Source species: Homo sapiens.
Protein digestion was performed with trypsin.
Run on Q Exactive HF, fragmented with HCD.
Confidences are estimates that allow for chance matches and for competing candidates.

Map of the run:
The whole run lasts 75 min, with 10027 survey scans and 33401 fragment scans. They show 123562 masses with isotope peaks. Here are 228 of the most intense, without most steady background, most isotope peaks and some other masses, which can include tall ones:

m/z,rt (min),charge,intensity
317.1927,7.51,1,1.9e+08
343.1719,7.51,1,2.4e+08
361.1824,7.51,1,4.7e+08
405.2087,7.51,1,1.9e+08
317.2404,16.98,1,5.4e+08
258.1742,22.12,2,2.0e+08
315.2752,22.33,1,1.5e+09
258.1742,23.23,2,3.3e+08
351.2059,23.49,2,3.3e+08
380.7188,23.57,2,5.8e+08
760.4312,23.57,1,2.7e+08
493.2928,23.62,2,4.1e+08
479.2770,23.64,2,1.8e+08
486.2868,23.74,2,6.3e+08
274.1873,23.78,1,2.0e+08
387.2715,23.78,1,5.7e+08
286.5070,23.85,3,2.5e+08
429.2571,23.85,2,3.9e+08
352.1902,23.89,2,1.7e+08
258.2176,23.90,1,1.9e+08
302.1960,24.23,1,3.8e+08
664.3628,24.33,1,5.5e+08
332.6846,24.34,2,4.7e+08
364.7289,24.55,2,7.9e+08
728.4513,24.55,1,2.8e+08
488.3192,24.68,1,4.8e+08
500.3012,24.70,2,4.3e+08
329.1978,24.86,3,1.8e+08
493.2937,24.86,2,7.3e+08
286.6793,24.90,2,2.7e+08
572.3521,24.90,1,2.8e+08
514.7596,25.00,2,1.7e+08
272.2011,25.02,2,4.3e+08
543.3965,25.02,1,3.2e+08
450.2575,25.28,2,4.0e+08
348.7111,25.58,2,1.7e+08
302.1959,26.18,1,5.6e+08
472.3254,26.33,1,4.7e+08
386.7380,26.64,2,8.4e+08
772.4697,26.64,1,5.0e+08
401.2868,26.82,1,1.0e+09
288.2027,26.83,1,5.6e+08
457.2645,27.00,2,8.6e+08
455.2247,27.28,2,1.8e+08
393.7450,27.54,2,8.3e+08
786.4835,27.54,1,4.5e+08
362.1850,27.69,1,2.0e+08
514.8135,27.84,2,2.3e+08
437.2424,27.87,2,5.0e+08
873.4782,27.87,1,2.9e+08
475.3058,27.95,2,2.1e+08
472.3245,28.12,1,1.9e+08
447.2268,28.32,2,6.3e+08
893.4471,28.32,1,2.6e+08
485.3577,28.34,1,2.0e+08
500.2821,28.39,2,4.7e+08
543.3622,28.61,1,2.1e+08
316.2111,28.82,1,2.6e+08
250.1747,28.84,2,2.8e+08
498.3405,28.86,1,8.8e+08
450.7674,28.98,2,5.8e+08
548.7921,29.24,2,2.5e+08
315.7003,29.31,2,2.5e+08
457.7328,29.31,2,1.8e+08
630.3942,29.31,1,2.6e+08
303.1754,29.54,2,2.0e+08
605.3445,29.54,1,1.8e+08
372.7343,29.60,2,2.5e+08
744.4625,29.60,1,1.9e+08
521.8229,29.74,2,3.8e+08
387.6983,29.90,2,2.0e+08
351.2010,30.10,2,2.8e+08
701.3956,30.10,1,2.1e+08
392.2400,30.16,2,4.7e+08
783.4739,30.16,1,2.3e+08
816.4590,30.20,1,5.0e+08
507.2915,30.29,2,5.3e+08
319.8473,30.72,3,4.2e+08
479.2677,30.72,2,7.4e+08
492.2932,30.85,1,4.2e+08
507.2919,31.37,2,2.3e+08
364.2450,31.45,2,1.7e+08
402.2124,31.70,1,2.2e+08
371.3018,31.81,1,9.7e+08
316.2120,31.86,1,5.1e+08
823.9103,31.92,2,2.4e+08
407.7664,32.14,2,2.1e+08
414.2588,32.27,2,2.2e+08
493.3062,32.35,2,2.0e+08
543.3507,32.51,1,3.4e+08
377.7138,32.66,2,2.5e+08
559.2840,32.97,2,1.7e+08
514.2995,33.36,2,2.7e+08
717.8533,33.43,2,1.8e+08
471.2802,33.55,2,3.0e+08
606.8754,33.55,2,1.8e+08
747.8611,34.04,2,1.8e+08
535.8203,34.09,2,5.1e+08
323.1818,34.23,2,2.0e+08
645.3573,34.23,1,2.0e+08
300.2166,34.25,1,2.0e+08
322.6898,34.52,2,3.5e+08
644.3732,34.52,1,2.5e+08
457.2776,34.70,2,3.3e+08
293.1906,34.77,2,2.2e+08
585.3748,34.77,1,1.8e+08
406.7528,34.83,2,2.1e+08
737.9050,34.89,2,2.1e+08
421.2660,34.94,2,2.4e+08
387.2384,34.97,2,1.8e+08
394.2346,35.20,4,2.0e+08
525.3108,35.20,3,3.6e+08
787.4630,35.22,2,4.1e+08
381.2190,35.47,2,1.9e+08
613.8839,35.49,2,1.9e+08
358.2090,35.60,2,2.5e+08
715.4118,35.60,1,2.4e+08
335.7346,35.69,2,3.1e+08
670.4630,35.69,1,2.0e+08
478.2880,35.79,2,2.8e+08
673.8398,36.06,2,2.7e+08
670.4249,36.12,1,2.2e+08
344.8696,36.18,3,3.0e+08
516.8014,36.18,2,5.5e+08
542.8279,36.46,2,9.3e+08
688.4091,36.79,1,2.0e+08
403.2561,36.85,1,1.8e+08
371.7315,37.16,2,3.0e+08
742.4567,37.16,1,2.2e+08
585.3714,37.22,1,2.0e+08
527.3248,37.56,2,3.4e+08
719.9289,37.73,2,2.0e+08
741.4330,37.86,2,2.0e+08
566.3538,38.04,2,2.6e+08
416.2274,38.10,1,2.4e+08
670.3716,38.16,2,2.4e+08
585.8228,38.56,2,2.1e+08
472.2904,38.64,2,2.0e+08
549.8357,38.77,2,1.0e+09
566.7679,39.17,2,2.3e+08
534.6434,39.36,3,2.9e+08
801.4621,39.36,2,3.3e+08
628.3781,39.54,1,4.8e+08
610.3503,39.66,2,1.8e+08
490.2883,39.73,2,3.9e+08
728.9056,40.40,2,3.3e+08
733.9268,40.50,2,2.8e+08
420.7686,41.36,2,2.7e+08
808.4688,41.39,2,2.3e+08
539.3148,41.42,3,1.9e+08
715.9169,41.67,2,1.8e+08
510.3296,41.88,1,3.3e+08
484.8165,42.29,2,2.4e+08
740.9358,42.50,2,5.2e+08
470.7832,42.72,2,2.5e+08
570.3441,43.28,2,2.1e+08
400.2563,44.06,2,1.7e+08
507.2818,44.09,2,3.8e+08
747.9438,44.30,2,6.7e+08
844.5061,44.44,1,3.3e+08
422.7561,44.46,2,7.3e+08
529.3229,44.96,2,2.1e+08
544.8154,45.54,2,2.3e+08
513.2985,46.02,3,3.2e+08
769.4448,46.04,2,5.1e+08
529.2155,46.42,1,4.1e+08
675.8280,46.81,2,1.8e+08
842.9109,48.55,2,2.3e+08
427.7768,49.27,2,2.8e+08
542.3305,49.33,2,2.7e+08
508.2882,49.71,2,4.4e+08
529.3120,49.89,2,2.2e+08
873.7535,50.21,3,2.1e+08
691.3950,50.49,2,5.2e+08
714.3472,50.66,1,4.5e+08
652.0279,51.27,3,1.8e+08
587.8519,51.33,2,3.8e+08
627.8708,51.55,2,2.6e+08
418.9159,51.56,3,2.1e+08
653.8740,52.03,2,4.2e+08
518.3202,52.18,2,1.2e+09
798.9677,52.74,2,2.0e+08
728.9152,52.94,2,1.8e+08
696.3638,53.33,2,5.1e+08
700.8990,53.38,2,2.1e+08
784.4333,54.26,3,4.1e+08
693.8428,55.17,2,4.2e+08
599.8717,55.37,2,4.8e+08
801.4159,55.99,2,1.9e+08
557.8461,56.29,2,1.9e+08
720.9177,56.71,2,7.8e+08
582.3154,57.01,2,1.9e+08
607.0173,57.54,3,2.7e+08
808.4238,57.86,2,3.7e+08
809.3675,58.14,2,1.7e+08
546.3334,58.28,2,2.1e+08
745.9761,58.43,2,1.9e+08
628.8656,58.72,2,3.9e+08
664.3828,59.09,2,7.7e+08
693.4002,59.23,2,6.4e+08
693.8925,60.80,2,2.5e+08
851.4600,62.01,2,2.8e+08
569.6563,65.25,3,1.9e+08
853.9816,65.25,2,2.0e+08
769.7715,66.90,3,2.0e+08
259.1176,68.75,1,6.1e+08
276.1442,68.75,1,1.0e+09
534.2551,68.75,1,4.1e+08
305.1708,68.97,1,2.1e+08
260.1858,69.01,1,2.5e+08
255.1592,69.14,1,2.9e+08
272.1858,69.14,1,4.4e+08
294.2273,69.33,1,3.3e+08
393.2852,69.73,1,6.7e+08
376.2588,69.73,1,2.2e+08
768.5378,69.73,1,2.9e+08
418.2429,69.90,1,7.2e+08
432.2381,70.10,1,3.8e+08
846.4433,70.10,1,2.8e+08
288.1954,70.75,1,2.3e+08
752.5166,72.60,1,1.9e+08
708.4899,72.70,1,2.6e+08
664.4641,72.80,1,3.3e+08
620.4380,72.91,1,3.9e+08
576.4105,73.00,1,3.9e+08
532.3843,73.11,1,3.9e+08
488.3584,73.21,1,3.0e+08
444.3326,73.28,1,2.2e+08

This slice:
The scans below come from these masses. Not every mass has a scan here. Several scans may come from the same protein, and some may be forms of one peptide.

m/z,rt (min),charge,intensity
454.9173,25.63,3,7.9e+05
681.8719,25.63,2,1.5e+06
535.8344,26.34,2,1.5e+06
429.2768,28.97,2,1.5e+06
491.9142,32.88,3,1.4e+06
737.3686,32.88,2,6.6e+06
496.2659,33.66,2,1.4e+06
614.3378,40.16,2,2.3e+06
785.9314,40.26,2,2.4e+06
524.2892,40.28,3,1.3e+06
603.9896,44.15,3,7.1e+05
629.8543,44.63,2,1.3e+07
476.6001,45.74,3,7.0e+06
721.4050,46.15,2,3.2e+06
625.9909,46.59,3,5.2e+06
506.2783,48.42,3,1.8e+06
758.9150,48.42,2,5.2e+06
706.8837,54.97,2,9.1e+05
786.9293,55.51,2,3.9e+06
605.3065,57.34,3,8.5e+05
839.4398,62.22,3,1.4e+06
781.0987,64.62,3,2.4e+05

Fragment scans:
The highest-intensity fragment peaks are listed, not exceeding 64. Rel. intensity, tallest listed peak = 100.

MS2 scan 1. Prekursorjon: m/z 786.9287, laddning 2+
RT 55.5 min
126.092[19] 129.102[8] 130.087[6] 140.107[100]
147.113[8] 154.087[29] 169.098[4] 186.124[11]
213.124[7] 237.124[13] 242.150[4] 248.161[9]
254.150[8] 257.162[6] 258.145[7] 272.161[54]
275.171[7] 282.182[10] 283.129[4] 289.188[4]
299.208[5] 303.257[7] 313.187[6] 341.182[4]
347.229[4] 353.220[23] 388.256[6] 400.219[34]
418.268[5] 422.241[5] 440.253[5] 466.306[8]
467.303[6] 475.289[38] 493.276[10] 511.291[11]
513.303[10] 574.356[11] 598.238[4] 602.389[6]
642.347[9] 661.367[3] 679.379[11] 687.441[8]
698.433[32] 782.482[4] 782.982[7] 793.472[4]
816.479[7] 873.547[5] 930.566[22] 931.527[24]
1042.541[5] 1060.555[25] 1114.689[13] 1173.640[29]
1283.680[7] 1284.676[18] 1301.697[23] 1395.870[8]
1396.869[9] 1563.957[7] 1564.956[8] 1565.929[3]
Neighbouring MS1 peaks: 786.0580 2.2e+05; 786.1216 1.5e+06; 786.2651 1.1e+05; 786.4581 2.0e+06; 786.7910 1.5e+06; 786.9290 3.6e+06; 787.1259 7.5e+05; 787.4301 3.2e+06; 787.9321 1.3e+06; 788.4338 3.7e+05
Peak annotations: {"147.113": "y1", "275.171": "y2", "388.256": "y3", "475.289": "y4", "574.356": "y5", "687.441": "y6", "816.479": "y7", "1060.555": "y9", "1173.640": "y10", "1301.697": "y11", "272.161": "b2", "400.219": "b3", "513.303": "b4", "642.347": "b5", "129.102": "y1-18", "130.087": "y1-17", "257.162": "y2-18", "258.145": "y2-17", "1042.541": "y9-18", "1283.680": "y11-18", "1284.676": "y11-17", "254.150": "b2-18", "242.150": "int(QL)", "313.187": "int(K(+56.03)Q)"}
Suggested sequence: SK(+56.03)QLEDELVSLQK, probability 0.90

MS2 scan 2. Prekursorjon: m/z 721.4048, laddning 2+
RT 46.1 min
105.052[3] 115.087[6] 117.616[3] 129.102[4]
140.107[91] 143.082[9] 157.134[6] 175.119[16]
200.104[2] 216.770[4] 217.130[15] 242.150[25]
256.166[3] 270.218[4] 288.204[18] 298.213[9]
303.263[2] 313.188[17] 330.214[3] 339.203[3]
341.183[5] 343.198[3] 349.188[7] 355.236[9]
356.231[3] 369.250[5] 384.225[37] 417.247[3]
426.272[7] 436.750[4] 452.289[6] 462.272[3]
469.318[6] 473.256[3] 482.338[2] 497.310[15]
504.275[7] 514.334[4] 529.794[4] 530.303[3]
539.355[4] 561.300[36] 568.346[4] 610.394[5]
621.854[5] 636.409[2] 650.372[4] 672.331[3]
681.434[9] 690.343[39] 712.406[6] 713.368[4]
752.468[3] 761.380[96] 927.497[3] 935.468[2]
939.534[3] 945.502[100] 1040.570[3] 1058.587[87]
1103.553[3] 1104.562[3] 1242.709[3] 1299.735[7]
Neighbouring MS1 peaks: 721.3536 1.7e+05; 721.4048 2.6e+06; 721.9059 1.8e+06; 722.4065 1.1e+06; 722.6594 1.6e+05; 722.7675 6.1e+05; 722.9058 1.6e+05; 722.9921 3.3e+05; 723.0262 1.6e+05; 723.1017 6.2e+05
Peak annotations: {"175.119": "y1", "288.204": "y2", "417.247": "y3", "504.275": "y4", "561.300": "y5", "690.343": "y6", "761.380": "y7", "945.502": "y8", "473.256": "y8^2", "1058.587": "y9", "529.794": "y9^2", "1242.709": "y10", "621.854": "y10^2", "1299.735": "y11", "650.372": "y11^2", "143.082": "b2", "200.104": "b3", "384.225": "b4", "497.310": "b5", "681.434": "b6", "752.468": "b7", "672.331": "y6-18", "927.497": "y8-18", "1040.570": "y9-18", "115.087": "a2", "356.231": "a4", "469.318": "a5", "712.406": "p-18^2", "242.150": "int(GK(+56.03))", "256.166": "int(K(+56.03)A)", "270.218": "int(K(+56.03)L-28)", "298.213": "int(K(+56.03)L)", "313.188": "int(AGK(+56.03))", "355.236": "int(GK(+56.03)L)", "369.250": "int(LK(+56.03)A)", "426.272": "int(AGK(+56.03)L)", "482.338": "int(K(+56.03)LK(+56.03))", "539.355": "int(GK(+56.03)LK(+56.03))"}
Suggested sequence: AAGK(+56.03)LK(+56.03)AEGSEIR, probability 0.90

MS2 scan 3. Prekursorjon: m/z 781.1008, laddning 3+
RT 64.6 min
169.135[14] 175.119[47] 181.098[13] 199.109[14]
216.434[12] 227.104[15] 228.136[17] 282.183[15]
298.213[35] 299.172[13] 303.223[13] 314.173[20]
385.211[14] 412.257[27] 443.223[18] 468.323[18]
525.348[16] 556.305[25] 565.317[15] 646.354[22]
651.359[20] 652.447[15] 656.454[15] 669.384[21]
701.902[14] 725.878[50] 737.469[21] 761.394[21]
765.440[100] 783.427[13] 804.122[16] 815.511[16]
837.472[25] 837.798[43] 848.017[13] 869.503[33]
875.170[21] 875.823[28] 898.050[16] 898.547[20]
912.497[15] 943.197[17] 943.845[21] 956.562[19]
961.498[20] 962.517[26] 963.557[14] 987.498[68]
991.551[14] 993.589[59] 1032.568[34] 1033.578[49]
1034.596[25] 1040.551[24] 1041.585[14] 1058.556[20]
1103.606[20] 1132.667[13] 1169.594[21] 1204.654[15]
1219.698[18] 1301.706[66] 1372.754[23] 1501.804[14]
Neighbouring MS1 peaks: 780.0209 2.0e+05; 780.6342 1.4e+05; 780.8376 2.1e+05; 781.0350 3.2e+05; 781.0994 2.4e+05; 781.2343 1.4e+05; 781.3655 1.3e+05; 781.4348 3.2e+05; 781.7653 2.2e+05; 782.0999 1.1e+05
Peak annotations: {"175.119": "y1", "443.223": "y3", "556.305": "y4", "669.384": "y5", "869.503": "y7", "1032.568": "y8", "1103.606": "y9", "1204.654": "y10", "1301.706": "y11", "651.359": "y11^2", "1372.754": "y12", "1501.804": "y13", "298.213": "b2", "412.257": "b3", "525.348": "b4", "765.440": "y6-17", "646.354": "b11-18^2", "385.211": "int(K(+56.03)EA)"}
Suggested sequence: IK(+56.03)NLMK(+56.03)EAPTAYSLLIMHR, probability 0.90

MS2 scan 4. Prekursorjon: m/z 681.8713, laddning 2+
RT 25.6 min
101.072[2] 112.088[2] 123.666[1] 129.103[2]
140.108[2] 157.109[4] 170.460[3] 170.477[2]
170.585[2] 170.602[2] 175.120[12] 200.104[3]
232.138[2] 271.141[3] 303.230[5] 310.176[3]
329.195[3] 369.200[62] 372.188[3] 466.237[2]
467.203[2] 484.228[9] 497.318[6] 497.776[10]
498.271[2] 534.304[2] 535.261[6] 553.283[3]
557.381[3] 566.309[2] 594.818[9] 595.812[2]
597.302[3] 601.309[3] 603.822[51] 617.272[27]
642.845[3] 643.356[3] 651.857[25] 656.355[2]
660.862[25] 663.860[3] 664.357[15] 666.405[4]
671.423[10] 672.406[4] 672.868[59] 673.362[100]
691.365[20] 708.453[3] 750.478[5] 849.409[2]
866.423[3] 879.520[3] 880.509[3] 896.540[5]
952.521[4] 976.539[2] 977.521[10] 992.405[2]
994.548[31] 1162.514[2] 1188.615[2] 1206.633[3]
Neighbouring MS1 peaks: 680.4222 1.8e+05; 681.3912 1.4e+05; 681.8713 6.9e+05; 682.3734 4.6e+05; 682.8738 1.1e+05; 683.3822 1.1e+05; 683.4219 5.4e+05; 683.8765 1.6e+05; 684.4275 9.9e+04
Peak annotations: {"175.120": "y1", "232.138": "y2", "369.200": "y3", "484.228": "y4", "866.423": "y7", "1206.633": "y9", "603.822": "y9^2", "497.318": "b4", "750.478": "b6", "879.520": "b7", "994.548": "b8", "497.776": "b8^2", "566.309": "b9^2", "1188.615": "b10", "594.818": "b10^2", "157.109": "y1-18", "467.203": "y4-17", "849.409": "y7-17", "976.539": "b8-18", "977.521": "b8-17", "129.103": "a2", "672.868": "p-18^2", "673.362": "p-17^2", "112.088": "imm R-17"}
Suggested sequence: GVK(+56.03)RPREDHGR, probability 0.90

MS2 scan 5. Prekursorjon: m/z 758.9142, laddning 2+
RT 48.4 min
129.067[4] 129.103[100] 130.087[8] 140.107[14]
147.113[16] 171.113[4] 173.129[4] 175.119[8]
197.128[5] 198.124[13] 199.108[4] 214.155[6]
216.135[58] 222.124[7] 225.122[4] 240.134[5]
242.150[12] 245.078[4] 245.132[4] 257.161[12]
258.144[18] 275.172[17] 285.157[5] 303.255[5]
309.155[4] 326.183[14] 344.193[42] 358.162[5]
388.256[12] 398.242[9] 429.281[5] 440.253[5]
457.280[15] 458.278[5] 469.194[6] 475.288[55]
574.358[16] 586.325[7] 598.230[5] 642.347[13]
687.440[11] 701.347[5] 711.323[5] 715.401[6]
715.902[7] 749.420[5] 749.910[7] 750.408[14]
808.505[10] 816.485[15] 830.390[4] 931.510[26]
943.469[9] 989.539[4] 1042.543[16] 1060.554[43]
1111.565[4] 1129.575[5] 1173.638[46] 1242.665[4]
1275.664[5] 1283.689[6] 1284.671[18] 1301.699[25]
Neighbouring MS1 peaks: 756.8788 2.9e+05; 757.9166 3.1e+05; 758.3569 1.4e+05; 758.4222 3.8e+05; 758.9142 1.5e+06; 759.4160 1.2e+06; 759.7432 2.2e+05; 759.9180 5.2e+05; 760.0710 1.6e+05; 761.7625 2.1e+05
Against scan 1, the neutral mass is about 56.03 Da lighter. Shared peaks include that scan's y3, y4, y5, y6, y7, y9, y10 and y11. Moved by the same mass: that scan's b2 to 216.135, b3 to 344.193, b4 to 457.280, b5 to 586.325.
Peak annotations: {"147.113": "y1", "275.172": "y2", "388.256": "y3", "475.288": "y4", "574.358": "y5", "687.440": "y6", "816.485": "y7", "931.510": "y8", "1060.554": "y9", "1173.638": "y10", "1301.699": "y11", "715.401": "y12^2", "216.135": "b2", "344.193": "b3", "457.280": "b4", "586.325": "b5", "701.347": "b6", "830.390": "b7", "943.469": "b8", "1042.543": "b9", "1129.575": "b10", "1242.665": "b11", "129.103": "y1-18", "130.087": "y1-17", "257.161": "y2-18", "258.144": "y2-17", "1283.689": "y11-18", "1284.671": "y11-17", "642.347": "y11-18^2", "198.124": "b2-18", "199.108": "b2-17", "326.183": "b3-18", "440.253": "b4-17", "1111.565": "b10-18", "429.281": "a4", "749.910": "p-18^2", "750.408": "p-17^2", "214.155": "int(QL-28)", "242.150": "int(QL)", "245.078": "int(ED)", "358.162": "int(LED)", "715.902": "y12^2 isotope"}
Suggested sequence: SKQLEDELVSLQK, probability 0.99

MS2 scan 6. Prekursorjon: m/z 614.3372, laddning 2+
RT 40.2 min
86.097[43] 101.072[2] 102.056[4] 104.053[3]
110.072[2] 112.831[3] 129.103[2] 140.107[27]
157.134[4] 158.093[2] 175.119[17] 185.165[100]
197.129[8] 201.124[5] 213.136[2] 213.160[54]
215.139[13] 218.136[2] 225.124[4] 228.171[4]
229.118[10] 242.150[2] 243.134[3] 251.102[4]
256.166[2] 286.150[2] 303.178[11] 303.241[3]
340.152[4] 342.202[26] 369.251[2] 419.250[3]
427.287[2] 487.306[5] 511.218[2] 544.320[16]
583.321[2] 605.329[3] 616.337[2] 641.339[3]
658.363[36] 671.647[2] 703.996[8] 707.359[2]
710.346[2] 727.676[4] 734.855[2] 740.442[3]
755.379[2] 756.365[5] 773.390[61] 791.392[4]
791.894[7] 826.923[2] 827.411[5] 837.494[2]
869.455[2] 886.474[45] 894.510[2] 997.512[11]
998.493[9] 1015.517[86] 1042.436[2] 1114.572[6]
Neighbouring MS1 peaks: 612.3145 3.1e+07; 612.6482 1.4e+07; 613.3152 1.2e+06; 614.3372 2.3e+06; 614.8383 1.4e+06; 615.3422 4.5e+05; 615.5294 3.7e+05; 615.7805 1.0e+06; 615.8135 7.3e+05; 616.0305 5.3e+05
Peak annotations: {"175.119": "y1", "303.178": "y2", "544.320": "y4", "658.363": "y5", "773.390": "y6", "886.474": "y7", "1015.517": "y8", "213.160": "b2", "342.202": "b3", "158.093": "y1-17", "286.150": "y2-17", "641.339": "y5-17", "755.379": "y6-18", "756.365": "y6-17", "869.455": "y7-17", "997.512": "y8-18", "998.493": "y8-17", "185.165": "a2", "605.329": "p-18^2", "201.124": "int(VE-28)", "215.139": "int(EI-28)", "225.124": "int(EI-18)", "229.118": "int(VE)", "242.150": "int(GK(+56.03))", "243.134": "int(EI)", "86.097": "imm L/I", "101.072": "imm Q", "102.056": "imm E"}
Suggested sequence: LVEIDNGK(+56.03)QR, probability 0.90

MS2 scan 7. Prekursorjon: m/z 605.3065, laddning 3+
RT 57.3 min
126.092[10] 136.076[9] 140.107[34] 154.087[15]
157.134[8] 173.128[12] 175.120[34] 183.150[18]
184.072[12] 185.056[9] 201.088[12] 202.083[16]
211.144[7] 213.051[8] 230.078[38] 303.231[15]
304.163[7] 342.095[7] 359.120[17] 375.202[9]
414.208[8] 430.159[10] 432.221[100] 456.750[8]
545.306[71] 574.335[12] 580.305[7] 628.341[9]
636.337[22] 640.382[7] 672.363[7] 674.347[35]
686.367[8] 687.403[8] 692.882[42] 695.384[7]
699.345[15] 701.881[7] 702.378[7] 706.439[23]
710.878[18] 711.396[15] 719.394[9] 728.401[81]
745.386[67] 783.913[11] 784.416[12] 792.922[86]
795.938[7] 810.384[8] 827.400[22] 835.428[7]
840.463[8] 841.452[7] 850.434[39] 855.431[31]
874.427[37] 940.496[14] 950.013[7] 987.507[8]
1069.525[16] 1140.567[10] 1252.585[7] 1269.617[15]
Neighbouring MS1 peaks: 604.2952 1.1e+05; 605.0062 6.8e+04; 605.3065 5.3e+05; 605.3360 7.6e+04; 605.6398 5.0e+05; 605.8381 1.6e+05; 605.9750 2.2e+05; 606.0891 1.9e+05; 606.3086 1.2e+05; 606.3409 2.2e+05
Peak annotations: {"175.120": "y1", "304.163": "y2", "375.202": "y3", "432.221": "y4", "545.306": "y5", "674.347": "y6", "745.386": "y7", "874.427": "y8", "987.507": "y9", "636.337": "y11^2", "692.882": "y12^2", "728.401": "y13^2", "792.922": "y14^2", "850.434": "y15^2", "230.078": "b2", "359.120": "b3", "430.159": "b4", "699.345": "b6", "827.400": "b7", "414.208": "b7^2", "940.496": "b8", "1069.525": "b9", "1140.567": "b10", "1269.617": "b11", "719.394": "y13-18^2", "783.913": "y14-18^2", "784.416": "y14-17^2", "213.051": "b2-17", "342.095": "b3-17", "810.384": "b7-17", "1252.585": "b11-17", "202.083": "a2", "201.088": "int(EA)"}
Suggested sequence: NDEALRQLEAELGAER, probability 0.99

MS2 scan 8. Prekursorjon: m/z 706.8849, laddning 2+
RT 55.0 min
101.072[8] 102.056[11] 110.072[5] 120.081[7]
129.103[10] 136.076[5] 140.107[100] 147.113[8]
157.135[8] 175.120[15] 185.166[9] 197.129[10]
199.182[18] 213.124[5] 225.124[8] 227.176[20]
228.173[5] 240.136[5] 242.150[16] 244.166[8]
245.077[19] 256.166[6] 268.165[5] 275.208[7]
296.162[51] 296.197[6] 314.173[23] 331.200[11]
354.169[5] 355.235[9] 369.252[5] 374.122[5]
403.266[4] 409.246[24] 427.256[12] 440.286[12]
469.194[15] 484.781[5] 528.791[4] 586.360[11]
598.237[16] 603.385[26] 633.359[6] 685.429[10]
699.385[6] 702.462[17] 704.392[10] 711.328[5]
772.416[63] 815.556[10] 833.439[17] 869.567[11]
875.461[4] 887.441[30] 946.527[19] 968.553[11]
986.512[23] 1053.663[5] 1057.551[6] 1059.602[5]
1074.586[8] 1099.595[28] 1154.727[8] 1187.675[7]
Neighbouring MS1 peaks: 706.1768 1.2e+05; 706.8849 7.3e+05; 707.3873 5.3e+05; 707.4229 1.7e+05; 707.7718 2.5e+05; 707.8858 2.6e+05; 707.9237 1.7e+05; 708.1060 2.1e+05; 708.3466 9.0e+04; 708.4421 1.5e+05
Peak annotations: {"147.113": "y1", "275.208": "y2", "403.266": "y3", "603.385": "y5", "702.462": "y6", "1059.602": "y9", "225.124": "b2", "354.169": "b3", "469.194": "b4", "598.237": "b5", "711.328": "b6", "129.103": "y1-18", "586.360": "y5-17", "685.429": "y6-17", "197.129": "a2", "101.072": "imm Q", "102.056": "imm E"}
Suggested sequence: (-17.03)-QLEDELVSLQKK, probability 0.99

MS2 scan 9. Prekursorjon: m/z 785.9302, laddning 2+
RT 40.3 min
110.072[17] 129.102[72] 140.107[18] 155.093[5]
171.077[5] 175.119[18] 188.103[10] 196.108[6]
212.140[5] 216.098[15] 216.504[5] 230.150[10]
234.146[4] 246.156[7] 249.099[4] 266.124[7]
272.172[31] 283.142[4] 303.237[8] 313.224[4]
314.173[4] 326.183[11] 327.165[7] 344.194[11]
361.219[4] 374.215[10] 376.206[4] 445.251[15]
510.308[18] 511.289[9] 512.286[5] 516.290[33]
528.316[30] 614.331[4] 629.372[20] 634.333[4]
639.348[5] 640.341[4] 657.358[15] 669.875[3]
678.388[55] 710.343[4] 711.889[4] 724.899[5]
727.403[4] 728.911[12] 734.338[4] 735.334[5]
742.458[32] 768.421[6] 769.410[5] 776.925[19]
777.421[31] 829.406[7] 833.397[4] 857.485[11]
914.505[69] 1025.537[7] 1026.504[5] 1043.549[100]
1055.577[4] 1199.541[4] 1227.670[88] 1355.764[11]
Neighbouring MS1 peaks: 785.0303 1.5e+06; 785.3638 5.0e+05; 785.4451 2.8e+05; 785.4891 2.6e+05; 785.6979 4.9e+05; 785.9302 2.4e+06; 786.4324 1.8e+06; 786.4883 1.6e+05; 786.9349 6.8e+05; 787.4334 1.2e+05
Peak annotations: {"175.119": "y1", "246.156": "y2", "374.215": "y3", "445.251": "y4", "516.290": "y5", "629.372": "y6", "742.458": "y7", "857.485": "y8", "914.505": "y9", "1043.549": "y10", "1227.670": "y11", "1355.764": "y12", "678.388": "y12^2", "728.911": "y13^2", "216.098": "b2", "344.194": "b3", "528.316": "b4", "657.358": "b5", "829.406": "b7", "1055.577": "b9", "1025.537": "y10-18", "669.875": "y12-17^2", "326.183": "b3-18", "327.165": "b3-17", "510.308": "b4-18", "511.289": "b4-17", "639.348": "b5-18", "188.103": "a2", "776.925": "p-18^2", "777.421": "p-17^2", "212.140": "int(TK-18)", "230.150": "int(TK)", "313.224": "int(KK(+56.03))", "314.173": "int(K(+56.03)E)"}
Suggested sequence: NTKK(+56.03)EGDLIAAQAR, probability 0.90

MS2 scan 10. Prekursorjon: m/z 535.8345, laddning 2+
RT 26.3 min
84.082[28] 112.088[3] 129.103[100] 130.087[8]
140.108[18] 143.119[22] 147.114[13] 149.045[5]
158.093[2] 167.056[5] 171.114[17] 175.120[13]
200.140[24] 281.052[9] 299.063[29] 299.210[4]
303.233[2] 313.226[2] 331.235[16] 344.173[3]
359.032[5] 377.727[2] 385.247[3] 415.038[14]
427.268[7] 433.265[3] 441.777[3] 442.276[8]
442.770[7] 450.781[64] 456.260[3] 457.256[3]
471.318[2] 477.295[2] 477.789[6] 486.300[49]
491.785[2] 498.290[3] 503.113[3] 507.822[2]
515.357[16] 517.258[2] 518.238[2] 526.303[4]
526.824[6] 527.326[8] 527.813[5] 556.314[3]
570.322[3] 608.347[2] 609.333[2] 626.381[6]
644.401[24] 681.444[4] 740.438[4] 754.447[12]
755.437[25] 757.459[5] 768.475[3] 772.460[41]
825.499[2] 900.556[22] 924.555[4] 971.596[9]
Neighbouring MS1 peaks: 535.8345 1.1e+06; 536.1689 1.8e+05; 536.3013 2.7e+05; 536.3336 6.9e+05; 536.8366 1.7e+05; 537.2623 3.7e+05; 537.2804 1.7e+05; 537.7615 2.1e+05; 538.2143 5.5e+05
Peak annotations: {"147.114": "y1", "515.357": "y4", "644.401": "y5", "772.460": "y6", "299.210": "b3", "427.268": "b4", "556.314": "b5", "924.555": "b8", "129.103": "y1-18", "130.087": "y1-17", "200.140": "y2-18", "385.247": "y3-17", "754.447": "y6-18", "755.437": "y6-17", "377.727": "y6-18^2", "526.824": "p-18^2", "527.326": "p-17^2", "84.082": "imm K-17"}
Suggested sequence: KGLQELK(+56.03)AK, probability 0.75; or KGLQELAK(+56.03)K, probability 0.15
Two adjacent residues could be the other way round.

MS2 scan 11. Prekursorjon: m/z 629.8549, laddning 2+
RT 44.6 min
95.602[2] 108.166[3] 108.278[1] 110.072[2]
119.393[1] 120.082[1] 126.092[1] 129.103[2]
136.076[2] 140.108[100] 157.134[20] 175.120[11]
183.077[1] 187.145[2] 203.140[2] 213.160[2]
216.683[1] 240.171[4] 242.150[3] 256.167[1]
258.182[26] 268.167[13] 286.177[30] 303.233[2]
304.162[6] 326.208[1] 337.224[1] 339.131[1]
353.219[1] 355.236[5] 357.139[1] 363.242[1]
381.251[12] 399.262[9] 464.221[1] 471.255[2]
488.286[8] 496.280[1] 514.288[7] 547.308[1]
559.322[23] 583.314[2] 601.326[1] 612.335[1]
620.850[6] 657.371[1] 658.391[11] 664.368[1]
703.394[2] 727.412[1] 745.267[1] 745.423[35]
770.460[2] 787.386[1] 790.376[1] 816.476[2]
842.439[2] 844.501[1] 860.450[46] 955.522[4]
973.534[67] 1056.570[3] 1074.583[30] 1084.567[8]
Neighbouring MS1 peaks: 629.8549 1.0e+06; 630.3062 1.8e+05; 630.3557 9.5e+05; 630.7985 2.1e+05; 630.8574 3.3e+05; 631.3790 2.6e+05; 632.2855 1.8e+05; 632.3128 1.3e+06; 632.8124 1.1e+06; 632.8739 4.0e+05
Peak annotations: {"175.120": "y1", "304.162": "y2", "488.286": "y3", "559.322": "y4", "658.391": "y5", "745.423": "y6", "860.450": "y7", "973.534": "y8", "1074.583": "y9", "286.177": "b2", "399.262": "b3", "514.288": "b4", "601.326": "b5", "471.255": "y3-17", "727.412": "y6-18", "842.439": "y7-18", "955.522": "y8-18", "1056.570": "y9-18", "268.167": "b2-18", "381.251": "b3-18", "496.280": "b4-18", "583.314": "b5-18", "157.134": "a1", "258.182": "a2", "620.850": "p-18^2", "256.167": "int(AK(+56.03))", "355.236": "int(VAK(+56.03))"}
Suggested sequence: K(+56.03)TLDSVAK(+56.03)ER, probability 0.90

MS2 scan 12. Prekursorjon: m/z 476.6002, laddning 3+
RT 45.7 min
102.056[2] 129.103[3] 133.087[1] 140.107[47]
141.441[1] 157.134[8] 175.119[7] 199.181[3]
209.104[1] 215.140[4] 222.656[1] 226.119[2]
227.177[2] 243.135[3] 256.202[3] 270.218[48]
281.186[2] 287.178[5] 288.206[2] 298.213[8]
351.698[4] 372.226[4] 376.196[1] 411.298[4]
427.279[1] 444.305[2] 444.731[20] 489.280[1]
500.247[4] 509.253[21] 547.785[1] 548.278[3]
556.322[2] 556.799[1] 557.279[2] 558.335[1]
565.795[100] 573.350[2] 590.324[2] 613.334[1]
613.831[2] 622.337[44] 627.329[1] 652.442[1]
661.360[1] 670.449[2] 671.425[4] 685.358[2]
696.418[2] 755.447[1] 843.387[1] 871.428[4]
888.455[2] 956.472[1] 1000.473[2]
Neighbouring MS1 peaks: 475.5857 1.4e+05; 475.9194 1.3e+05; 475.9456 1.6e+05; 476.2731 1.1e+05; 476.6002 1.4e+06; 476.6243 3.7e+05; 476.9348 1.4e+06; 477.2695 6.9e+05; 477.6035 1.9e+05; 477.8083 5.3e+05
Peak annotations: {"175.119": "y1", "288.206": "y2", "444.305": "y3", "222.656": "y3^2", "573.350": "y4", "287.178": "y4^2", "351.698": "y5^2", "888.455": "y7", "444.731": "y7^2", "509.253": "y8^2", "565.795": "y9^2", "622.337": "y10^2", "298.213": "b2", "411.298": "b3", "427.279": "y3-17", "556.322": "y4-17", "685.358": "y5-17", "871.428": "y7-17", "1000.473": "y8-17", "500.247": "y8-18^2", "557.279": "y9-17^2", "613.334": "y10-18^2", "281.186": "b2-17", "157.134": "a1", "270.218": "a2", "199.181": "int(LL-28)", "215.140": "int(LE-28)", "227.177": "int(LL)", "243.135": "int(LE)", "102.056": "imm E", "613.831": "y10-18^2 isotope"}
Suggested sequence: K(+56.03)LLEGEEERLR, probability 0.80; or (+56.03)-KLLEGEEERLR, probability 0.10
The doubt is over which residue is modified.

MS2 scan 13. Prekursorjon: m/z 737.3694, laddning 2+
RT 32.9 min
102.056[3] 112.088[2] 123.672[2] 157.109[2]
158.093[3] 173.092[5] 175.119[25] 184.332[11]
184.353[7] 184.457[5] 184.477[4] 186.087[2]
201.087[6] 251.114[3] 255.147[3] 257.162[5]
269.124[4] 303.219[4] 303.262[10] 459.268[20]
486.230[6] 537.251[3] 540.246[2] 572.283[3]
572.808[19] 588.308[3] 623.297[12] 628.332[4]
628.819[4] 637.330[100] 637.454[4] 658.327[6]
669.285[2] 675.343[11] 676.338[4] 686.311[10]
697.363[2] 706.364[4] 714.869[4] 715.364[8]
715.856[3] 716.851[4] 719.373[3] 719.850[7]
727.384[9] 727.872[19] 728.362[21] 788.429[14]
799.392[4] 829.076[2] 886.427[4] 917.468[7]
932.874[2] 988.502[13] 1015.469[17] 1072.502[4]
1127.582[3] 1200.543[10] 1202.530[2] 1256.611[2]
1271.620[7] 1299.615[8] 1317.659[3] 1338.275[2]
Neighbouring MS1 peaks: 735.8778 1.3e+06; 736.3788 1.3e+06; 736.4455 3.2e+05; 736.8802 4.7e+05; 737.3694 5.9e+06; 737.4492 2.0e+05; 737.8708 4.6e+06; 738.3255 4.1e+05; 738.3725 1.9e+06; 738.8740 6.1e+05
Peak annotations: {"175.119": "y1", "459.268": "y4", "588.308": "y5", "675.343": "y6", "788.429": "y7", "917.468": "y8", "988.502": "y9", "572.808": "y10^2", "637.330": "y11^2", "201.087": "b2", "486.230": "b4", "686.311": "b6", "799.392": "b7", "886.427": "b8", "1015.469": "b9", "1072.502": "b10", "1200.543": "b11", "1299.615": "b12", "157.109": "y1-18", "158.093": "y1-17", "257.162": "y2-17", "1127.582": "y10-17", "1256.611": "y11-17", "628.819": "y11-17^2", "540.246": "b5-17", "669.285": "b6-17", "173.092": "a2", "1271.620": "a12", "728.362": "p-18^2", "186.087": "int(GQ)", "102.056": "imm E", "112.088": "imm R-17"}
Suggested sequence: AEERAELSEGQVR, probability 0.99

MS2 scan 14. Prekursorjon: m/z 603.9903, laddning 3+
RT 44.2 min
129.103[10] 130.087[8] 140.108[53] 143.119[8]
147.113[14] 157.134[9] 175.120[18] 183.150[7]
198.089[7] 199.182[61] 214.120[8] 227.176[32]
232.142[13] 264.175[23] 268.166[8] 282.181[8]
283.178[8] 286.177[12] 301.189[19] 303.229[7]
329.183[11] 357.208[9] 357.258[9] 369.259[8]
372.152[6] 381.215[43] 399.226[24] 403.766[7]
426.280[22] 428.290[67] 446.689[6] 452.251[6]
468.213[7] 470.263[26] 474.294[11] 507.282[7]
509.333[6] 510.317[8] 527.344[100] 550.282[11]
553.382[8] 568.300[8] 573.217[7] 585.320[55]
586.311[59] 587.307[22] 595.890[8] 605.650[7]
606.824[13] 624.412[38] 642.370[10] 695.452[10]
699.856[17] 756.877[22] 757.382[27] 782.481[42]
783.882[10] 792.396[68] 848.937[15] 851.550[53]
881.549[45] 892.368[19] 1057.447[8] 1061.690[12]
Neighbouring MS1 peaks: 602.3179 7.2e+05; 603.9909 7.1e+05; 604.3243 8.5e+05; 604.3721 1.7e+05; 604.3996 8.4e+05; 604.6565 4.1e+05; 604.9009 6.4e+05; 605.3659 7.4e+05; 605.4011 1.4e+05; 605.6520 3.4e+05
Peak annotations: {"175.120": "y1", "527.344": "y4", "264.175": "y4^2", "642.370": "y5", "550.282": "y9^2", "606.824": "y10^2", "699.856": "y12^2", "756.877": "y13^2", "792.396": "y14^2", "848.937": "y15^2", "227.176": "b2", "509.333": "y4-18", "510.317": "y4-17", "783.882": "y14-17^2", "452.251": "b5-17", "199.182": "a2", "372.152": "int(ANGE)", "399.226": "int(GEIV)", "470.263": "int(EIVQ)", "757.382": "y13^2 isotope"}
Suggested sequence: ILANGEIVQDDDPRVR, probability 0.90

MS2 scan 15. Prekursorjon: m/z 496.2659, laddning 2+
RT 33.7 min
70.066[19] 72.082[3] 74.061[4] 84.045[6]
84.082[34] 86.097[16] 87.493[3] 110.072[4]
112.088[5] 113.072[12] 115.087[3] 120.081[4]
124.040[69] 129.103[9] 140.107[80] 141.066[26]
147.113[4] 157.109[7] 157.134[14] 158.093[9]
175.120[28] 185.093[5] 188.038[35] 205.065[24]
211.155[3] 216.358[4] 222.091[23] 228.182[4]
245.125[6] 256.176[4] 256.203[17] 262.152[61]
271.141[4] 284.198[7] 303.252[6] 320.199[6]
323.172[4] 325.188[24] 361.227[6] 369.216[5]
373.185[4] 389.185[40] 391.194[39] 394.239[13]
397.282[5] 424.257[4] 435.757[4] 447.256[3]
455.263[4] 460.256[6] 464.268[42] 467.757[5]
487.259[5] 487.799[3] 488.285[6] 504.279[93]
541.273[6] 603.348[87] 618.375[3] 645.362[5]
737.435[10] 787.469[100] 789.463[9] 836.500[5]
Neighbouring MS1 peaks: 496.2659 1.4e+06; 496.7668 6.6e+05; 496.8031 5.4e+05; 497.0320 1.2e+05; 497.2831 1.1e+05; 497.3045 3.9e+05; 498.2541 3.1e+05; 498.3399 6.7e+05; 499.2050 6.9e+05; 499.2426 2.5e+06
Peak annotations: {"175.120": "y1", "262.152": "y2", "391.194": "y3", "504.279": "y4", "603.348": "y5", "787.469": "y6", "394.239": "y6^2", "467.757": "y7^2", "205.065": "b2", "389.185": "b3", "157.109": "y1-18", "158.093": "y1-17", "245.125": "y2-17", "373.185": "y3-18", "435.757": "y7-64^2", "141.066": "b2-64", "325.188": "b3-64", "424.257": "b4-64", "464.268": "p-64^2", "487.259": "p-18^2", "256.203": "int(K(+56.03)V-28)", "284.198": "int(K(+56.03)V)", "397.282": "int(K(+56.03)VI)", "72.082": "imm V", "84.045": "imm E-18", "86.097": "imm L/I", "112.088": "imm R-17"}
Suggested sequence: GM(+15.99)K(+56.03)VIESR, probability 0.90

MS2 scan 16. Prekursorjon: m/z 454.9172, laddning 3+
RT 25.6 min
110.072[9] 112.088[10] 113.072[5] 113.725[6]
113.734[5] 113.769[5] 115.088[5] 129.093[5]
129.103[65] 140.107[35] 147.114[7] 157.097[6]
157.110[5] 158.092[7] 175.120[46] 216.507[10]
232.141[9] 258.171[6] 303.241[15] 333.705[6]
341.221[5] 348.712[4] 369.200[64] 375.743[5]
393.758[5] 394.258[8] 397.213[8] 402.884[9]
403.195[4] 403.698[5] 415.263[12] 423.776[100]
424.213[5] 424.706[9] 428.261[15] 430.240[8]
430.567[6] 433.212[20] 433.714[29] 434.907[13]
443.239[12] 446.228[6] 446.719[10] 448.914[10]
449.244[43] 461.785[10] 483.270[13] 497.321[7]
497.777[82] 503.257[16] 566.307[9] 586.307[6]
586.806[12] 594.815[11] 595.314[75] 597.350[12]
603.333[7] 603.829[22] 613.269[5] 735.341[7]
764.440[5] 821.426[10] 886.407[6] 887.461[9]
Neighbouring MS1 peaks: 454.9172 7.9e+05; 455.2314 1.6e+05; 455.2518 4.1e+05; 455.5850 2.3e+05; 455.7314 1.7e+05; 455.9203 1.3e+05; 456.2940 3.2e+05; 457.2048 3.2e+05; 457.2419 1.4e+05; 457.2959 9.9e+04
Same neutral mass as scan 4, in a different charge state and at about the same time. The peaks in common include that scan's b4, b8^2, b9^2, b10^2, y1, y2, y3 and y9^2.
Peak annotations: {"175.120": "y1", "232.141": "y2", "369.200": "y3", "613.269": "y5", "433.714": "y7^2", "603.829": "y9^2", "157.097": "b2", "341.221": "b3", "497.321": "b4", "375.743": "b6^2", "497.777": "b8^2", "566.307": "b9^2", "594.815": "b10^2", "157.110": "y1-18", "158.092": "y1-17", "503.257": "y8-17^2", "595.314": "y9-17^2", "586.307": "b10-17^2", "129.103": "a2", "448.914": "p-18^3", "449.244": "p-17^3", "110.072": "imm H", "112.088": "imm R-17"}
Suggested sequence: GVK(+56.03)RPREDHGR, probability 0.90

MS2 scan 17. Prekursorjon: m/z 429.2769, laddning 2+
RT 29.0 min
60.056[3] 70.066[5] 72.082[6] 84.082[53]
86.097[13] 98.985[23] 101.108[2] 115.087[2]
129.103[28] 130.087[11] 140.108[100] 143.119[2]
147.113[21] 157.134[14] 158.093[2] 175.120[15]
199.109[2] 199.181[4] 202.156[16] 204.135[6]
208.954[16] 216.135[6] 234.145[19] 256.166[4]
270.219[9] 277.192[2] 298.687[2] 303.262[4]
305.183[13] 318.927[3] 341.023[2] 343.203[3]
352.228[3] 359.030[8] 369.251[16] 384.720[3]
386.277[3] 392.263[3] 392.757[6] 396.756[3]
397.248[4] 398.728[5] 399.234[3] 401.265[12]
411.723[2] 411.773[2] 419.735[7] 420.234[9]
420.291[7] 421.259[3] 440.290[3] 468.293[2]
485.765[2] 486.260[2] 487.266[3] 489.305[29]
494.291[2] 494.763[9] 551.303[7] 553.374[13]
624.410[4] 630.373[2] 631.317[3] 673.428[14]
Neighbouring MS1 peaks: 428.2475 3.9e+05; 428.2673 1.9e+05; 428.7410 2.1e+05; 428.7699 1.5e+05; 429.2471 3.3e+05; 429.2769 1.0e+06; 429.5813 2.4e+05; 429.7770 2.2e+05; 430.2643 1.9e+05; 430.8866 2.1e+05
Peak annotations: {"147.113": "y1", "204.135": "y2", "305.183": "y3", "489.305": "y4", "673.428": "y6", "369.251": "b3", "553.374": "b4", "277.192": "b4^2", "129.103": "y1-18", "130.087": "y1-17", "352.228": "b3-17", "157.134": "a1", "270.219": "a2", "84.082": "imm K-17", "86.097": "imm L/I", "101.108": "imm K"}
Suggested sequence: K(+56.03)LAK(+56.03)TGK, probability 0.70; or (+56.03)-KLAK(+56.03)TGK, probability 0.20
The doubt is over which residue is modified.

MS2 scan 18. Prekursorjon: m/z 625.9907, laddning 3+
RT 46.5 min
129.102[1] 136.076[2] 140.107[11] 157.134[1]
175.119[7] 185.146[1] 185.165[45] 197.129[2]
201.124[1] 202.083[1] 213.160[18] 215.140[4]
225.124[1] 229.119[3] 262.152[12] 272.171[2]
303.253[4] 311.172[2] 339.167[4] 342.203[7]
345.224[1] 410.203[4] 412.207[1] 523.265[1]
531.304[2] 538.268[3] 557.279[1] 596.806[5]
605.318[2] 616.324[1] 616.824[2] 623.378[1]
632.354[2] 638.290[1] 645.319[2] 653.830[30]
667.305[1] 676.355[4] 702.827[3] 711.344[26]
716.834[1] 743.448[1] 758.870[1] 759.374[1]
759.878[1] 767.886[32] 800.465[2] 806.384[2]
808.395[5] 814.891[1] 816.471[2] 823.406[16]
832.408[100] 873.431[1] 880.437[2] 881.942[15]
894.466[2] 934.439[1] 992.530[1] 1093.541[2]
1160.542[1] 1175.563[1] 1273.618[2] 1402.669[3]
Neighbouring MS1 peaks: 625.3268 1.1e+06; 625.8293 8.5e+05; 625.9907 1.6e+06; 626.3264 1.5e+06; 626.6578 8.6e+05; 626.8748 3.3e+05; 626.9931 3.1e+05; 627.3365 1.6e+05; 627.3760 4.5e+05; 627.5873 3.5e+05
Against scan 6, this peptide measures about 648.29 Da heavier. Recurring here: scan 6's b2, b3 and y1.
Peak annotations: {"175.119": "y1", "262.152": "y2", "538.268": "y4", "667.305": "y5", "823.406": "y6", "412.207": "y6^2", "596.806": "y9^2", "653.830": "y10^2", "711.344": "y11^2", "767.886": "y12^2", "832.408": "y13^2", "881.942": "y14^2", "213.160": "b2", "342.203": "b3", "806.384": "y6-17", "934.439": "y7-17", "645.319": "y10-17^2", "702.827": "y11-17^2", "759.374": "y12-17^2", "873.431": "y14-17^2", "185.165": "a2", "201.124": "int(VE-28)", "229.119": "int(VE)", "759.878": "y12-17^2 isotope"}
Suggested sequence: LVEIDNGK(+56.03)QREFESR, probability 0.90

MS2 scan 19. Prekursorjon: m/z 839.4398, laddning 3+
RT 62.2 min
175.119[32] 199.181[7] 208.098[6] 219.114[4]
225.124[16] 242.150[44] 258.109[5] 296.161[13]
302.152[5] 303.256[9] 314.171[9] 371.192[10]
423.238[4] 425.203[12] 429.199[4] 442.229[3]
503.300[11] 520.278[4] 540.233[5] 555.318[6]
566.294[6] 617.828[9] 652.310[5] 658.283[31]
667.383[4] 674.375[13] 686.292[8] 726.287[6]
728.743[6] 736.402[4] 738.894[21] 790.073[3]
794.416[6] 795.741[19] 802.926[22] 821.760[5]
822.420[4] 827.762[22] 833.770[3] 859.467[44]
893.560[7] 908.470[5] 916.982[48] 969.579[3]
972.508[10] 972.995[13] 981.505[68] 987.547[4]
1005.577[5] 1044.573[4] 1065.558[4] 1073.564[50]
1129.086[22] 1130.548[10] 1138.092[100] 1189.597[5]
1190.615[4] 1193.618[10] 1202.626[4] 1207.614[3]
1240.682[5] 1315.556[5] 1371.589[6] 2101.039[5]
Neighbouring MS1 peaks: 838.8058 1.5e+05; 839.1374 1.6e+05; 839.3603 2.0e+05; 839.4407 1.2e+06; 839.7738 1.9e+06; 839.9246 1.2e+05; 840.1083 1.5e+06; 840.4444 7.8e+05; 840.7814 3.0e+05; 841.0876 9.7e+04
Peak annotations: {"175.119": "y1", "566.294": "y4", "736.402": "y6", "1005.577": "y8", "503.300": "y8^2", "617.828": "y10^2", "674.375": "y11^2", "738.894": "y12^2", "802.926": "y13^2", "859.467": "y14^2", "916.982": "y15^2", "981.505": "y16^2", "1073.564": "y17^2", "1138.092": "y18^2", "242.150": "b2", "371.192": "b3", "555.318": "b4", "794.416": "y13-17^2", "908.470": "y15-17^2", "972.508": "y16-18^2", "972.995": "y16-17^2", "1129.086": "y18-18^2", "225.124": "b2-17", "833.770": "p-17^3", "258.109": "int(QE)", "296.161": "int(EK(+56.03)-18)", "314.171": "int(EK(+56.03))", "429.199": "int(K(+56.03)ED)", "442.229": "int(QEK(+56.03))"}
Suggested sequence: LQEK(+56.03)EDLQELNDRLAVYIDR, probability 0.90

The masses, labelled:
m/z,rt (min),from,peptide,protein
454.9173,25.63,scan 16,GVK(+56.03)RPREDHGR,HNRNPU
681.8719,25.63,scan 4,GVK(+56.03)RPREDHGR,HNRNPU
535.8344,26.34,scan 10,KGLQELK(+56.03)AK (uncertain),"SPR, if the peptide is right"
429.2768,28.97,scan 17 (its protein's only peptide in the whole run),K(+56.03)LAK(+56.03)TGK (site uncertain),UGT2B17 (rests on one peptide)
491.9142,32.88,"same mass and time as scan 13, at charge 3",AEERAELSEGQVR,a variant or close relative of TPM1
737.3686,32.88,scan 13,AEERAELSEGQVR,a variant or close relative of TPM1
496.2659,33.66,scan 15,GM(+15.99)K(+56.03)VIESR,TPM1
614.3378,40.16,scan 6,LVEIDNGK(+56.03)QR,LMNA
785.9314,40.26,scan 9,NTKK(+56.03)EGDLIAAQAR,LMNA
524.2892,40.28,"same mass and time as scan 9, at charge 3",NTKK(+56.03)EGDLIAAQAR,LMNA
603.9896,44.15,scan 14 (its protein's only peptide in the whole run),ILANGEIVQDDDPRVR,FAM241B (rests on one peptide)
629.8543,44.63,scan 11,K(+56.03)TLDSVAK(+56.03)ER,LMNA
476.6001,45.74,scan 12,K(+56.03)LLEGEEERLR (site uncertain),LMNA
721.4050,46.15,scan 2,AAGK(+56.03)LK(+56.03)AEGSEIR,P4HB
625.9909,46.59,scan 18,LVEIDNGK(+56.03)QREFESR,LMNA
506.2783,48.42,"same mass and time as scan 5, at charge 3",SKQLEDELVSLQK,TPM1
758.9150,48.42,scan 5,SKQLEDELVSLQK,TPM1
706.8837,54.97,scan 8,(-17.03)-QLEDELVSLQKK,TPM1
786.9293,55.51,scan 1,SK(+56.03)QLEDELVSLQK,TPM1
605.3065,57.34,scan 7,NDEALRQLEAELGAER,SPR
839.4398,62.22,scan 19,LQEK(+56.03)EDLQELNDRLAVYIDR,LMNA
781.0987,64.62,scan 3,IK(+56.03)NLMK(+56.03)EAPTAYSLLIMHR,PPAT

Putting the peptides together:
- Scans 1, 5, 8, 13 and 15: 4 peptides of Tropomyosin alpha-1 chain (TPM1, P09493) or of its close relatives.
- Scans 6, 9, 11, 12, 18 and 19: 6 peptides of Prelamin-A/C (LMNA, P02545). These scans cover residues 29-48, 90-99, 120-133, 226-240 and 378-388 of its 664 residues.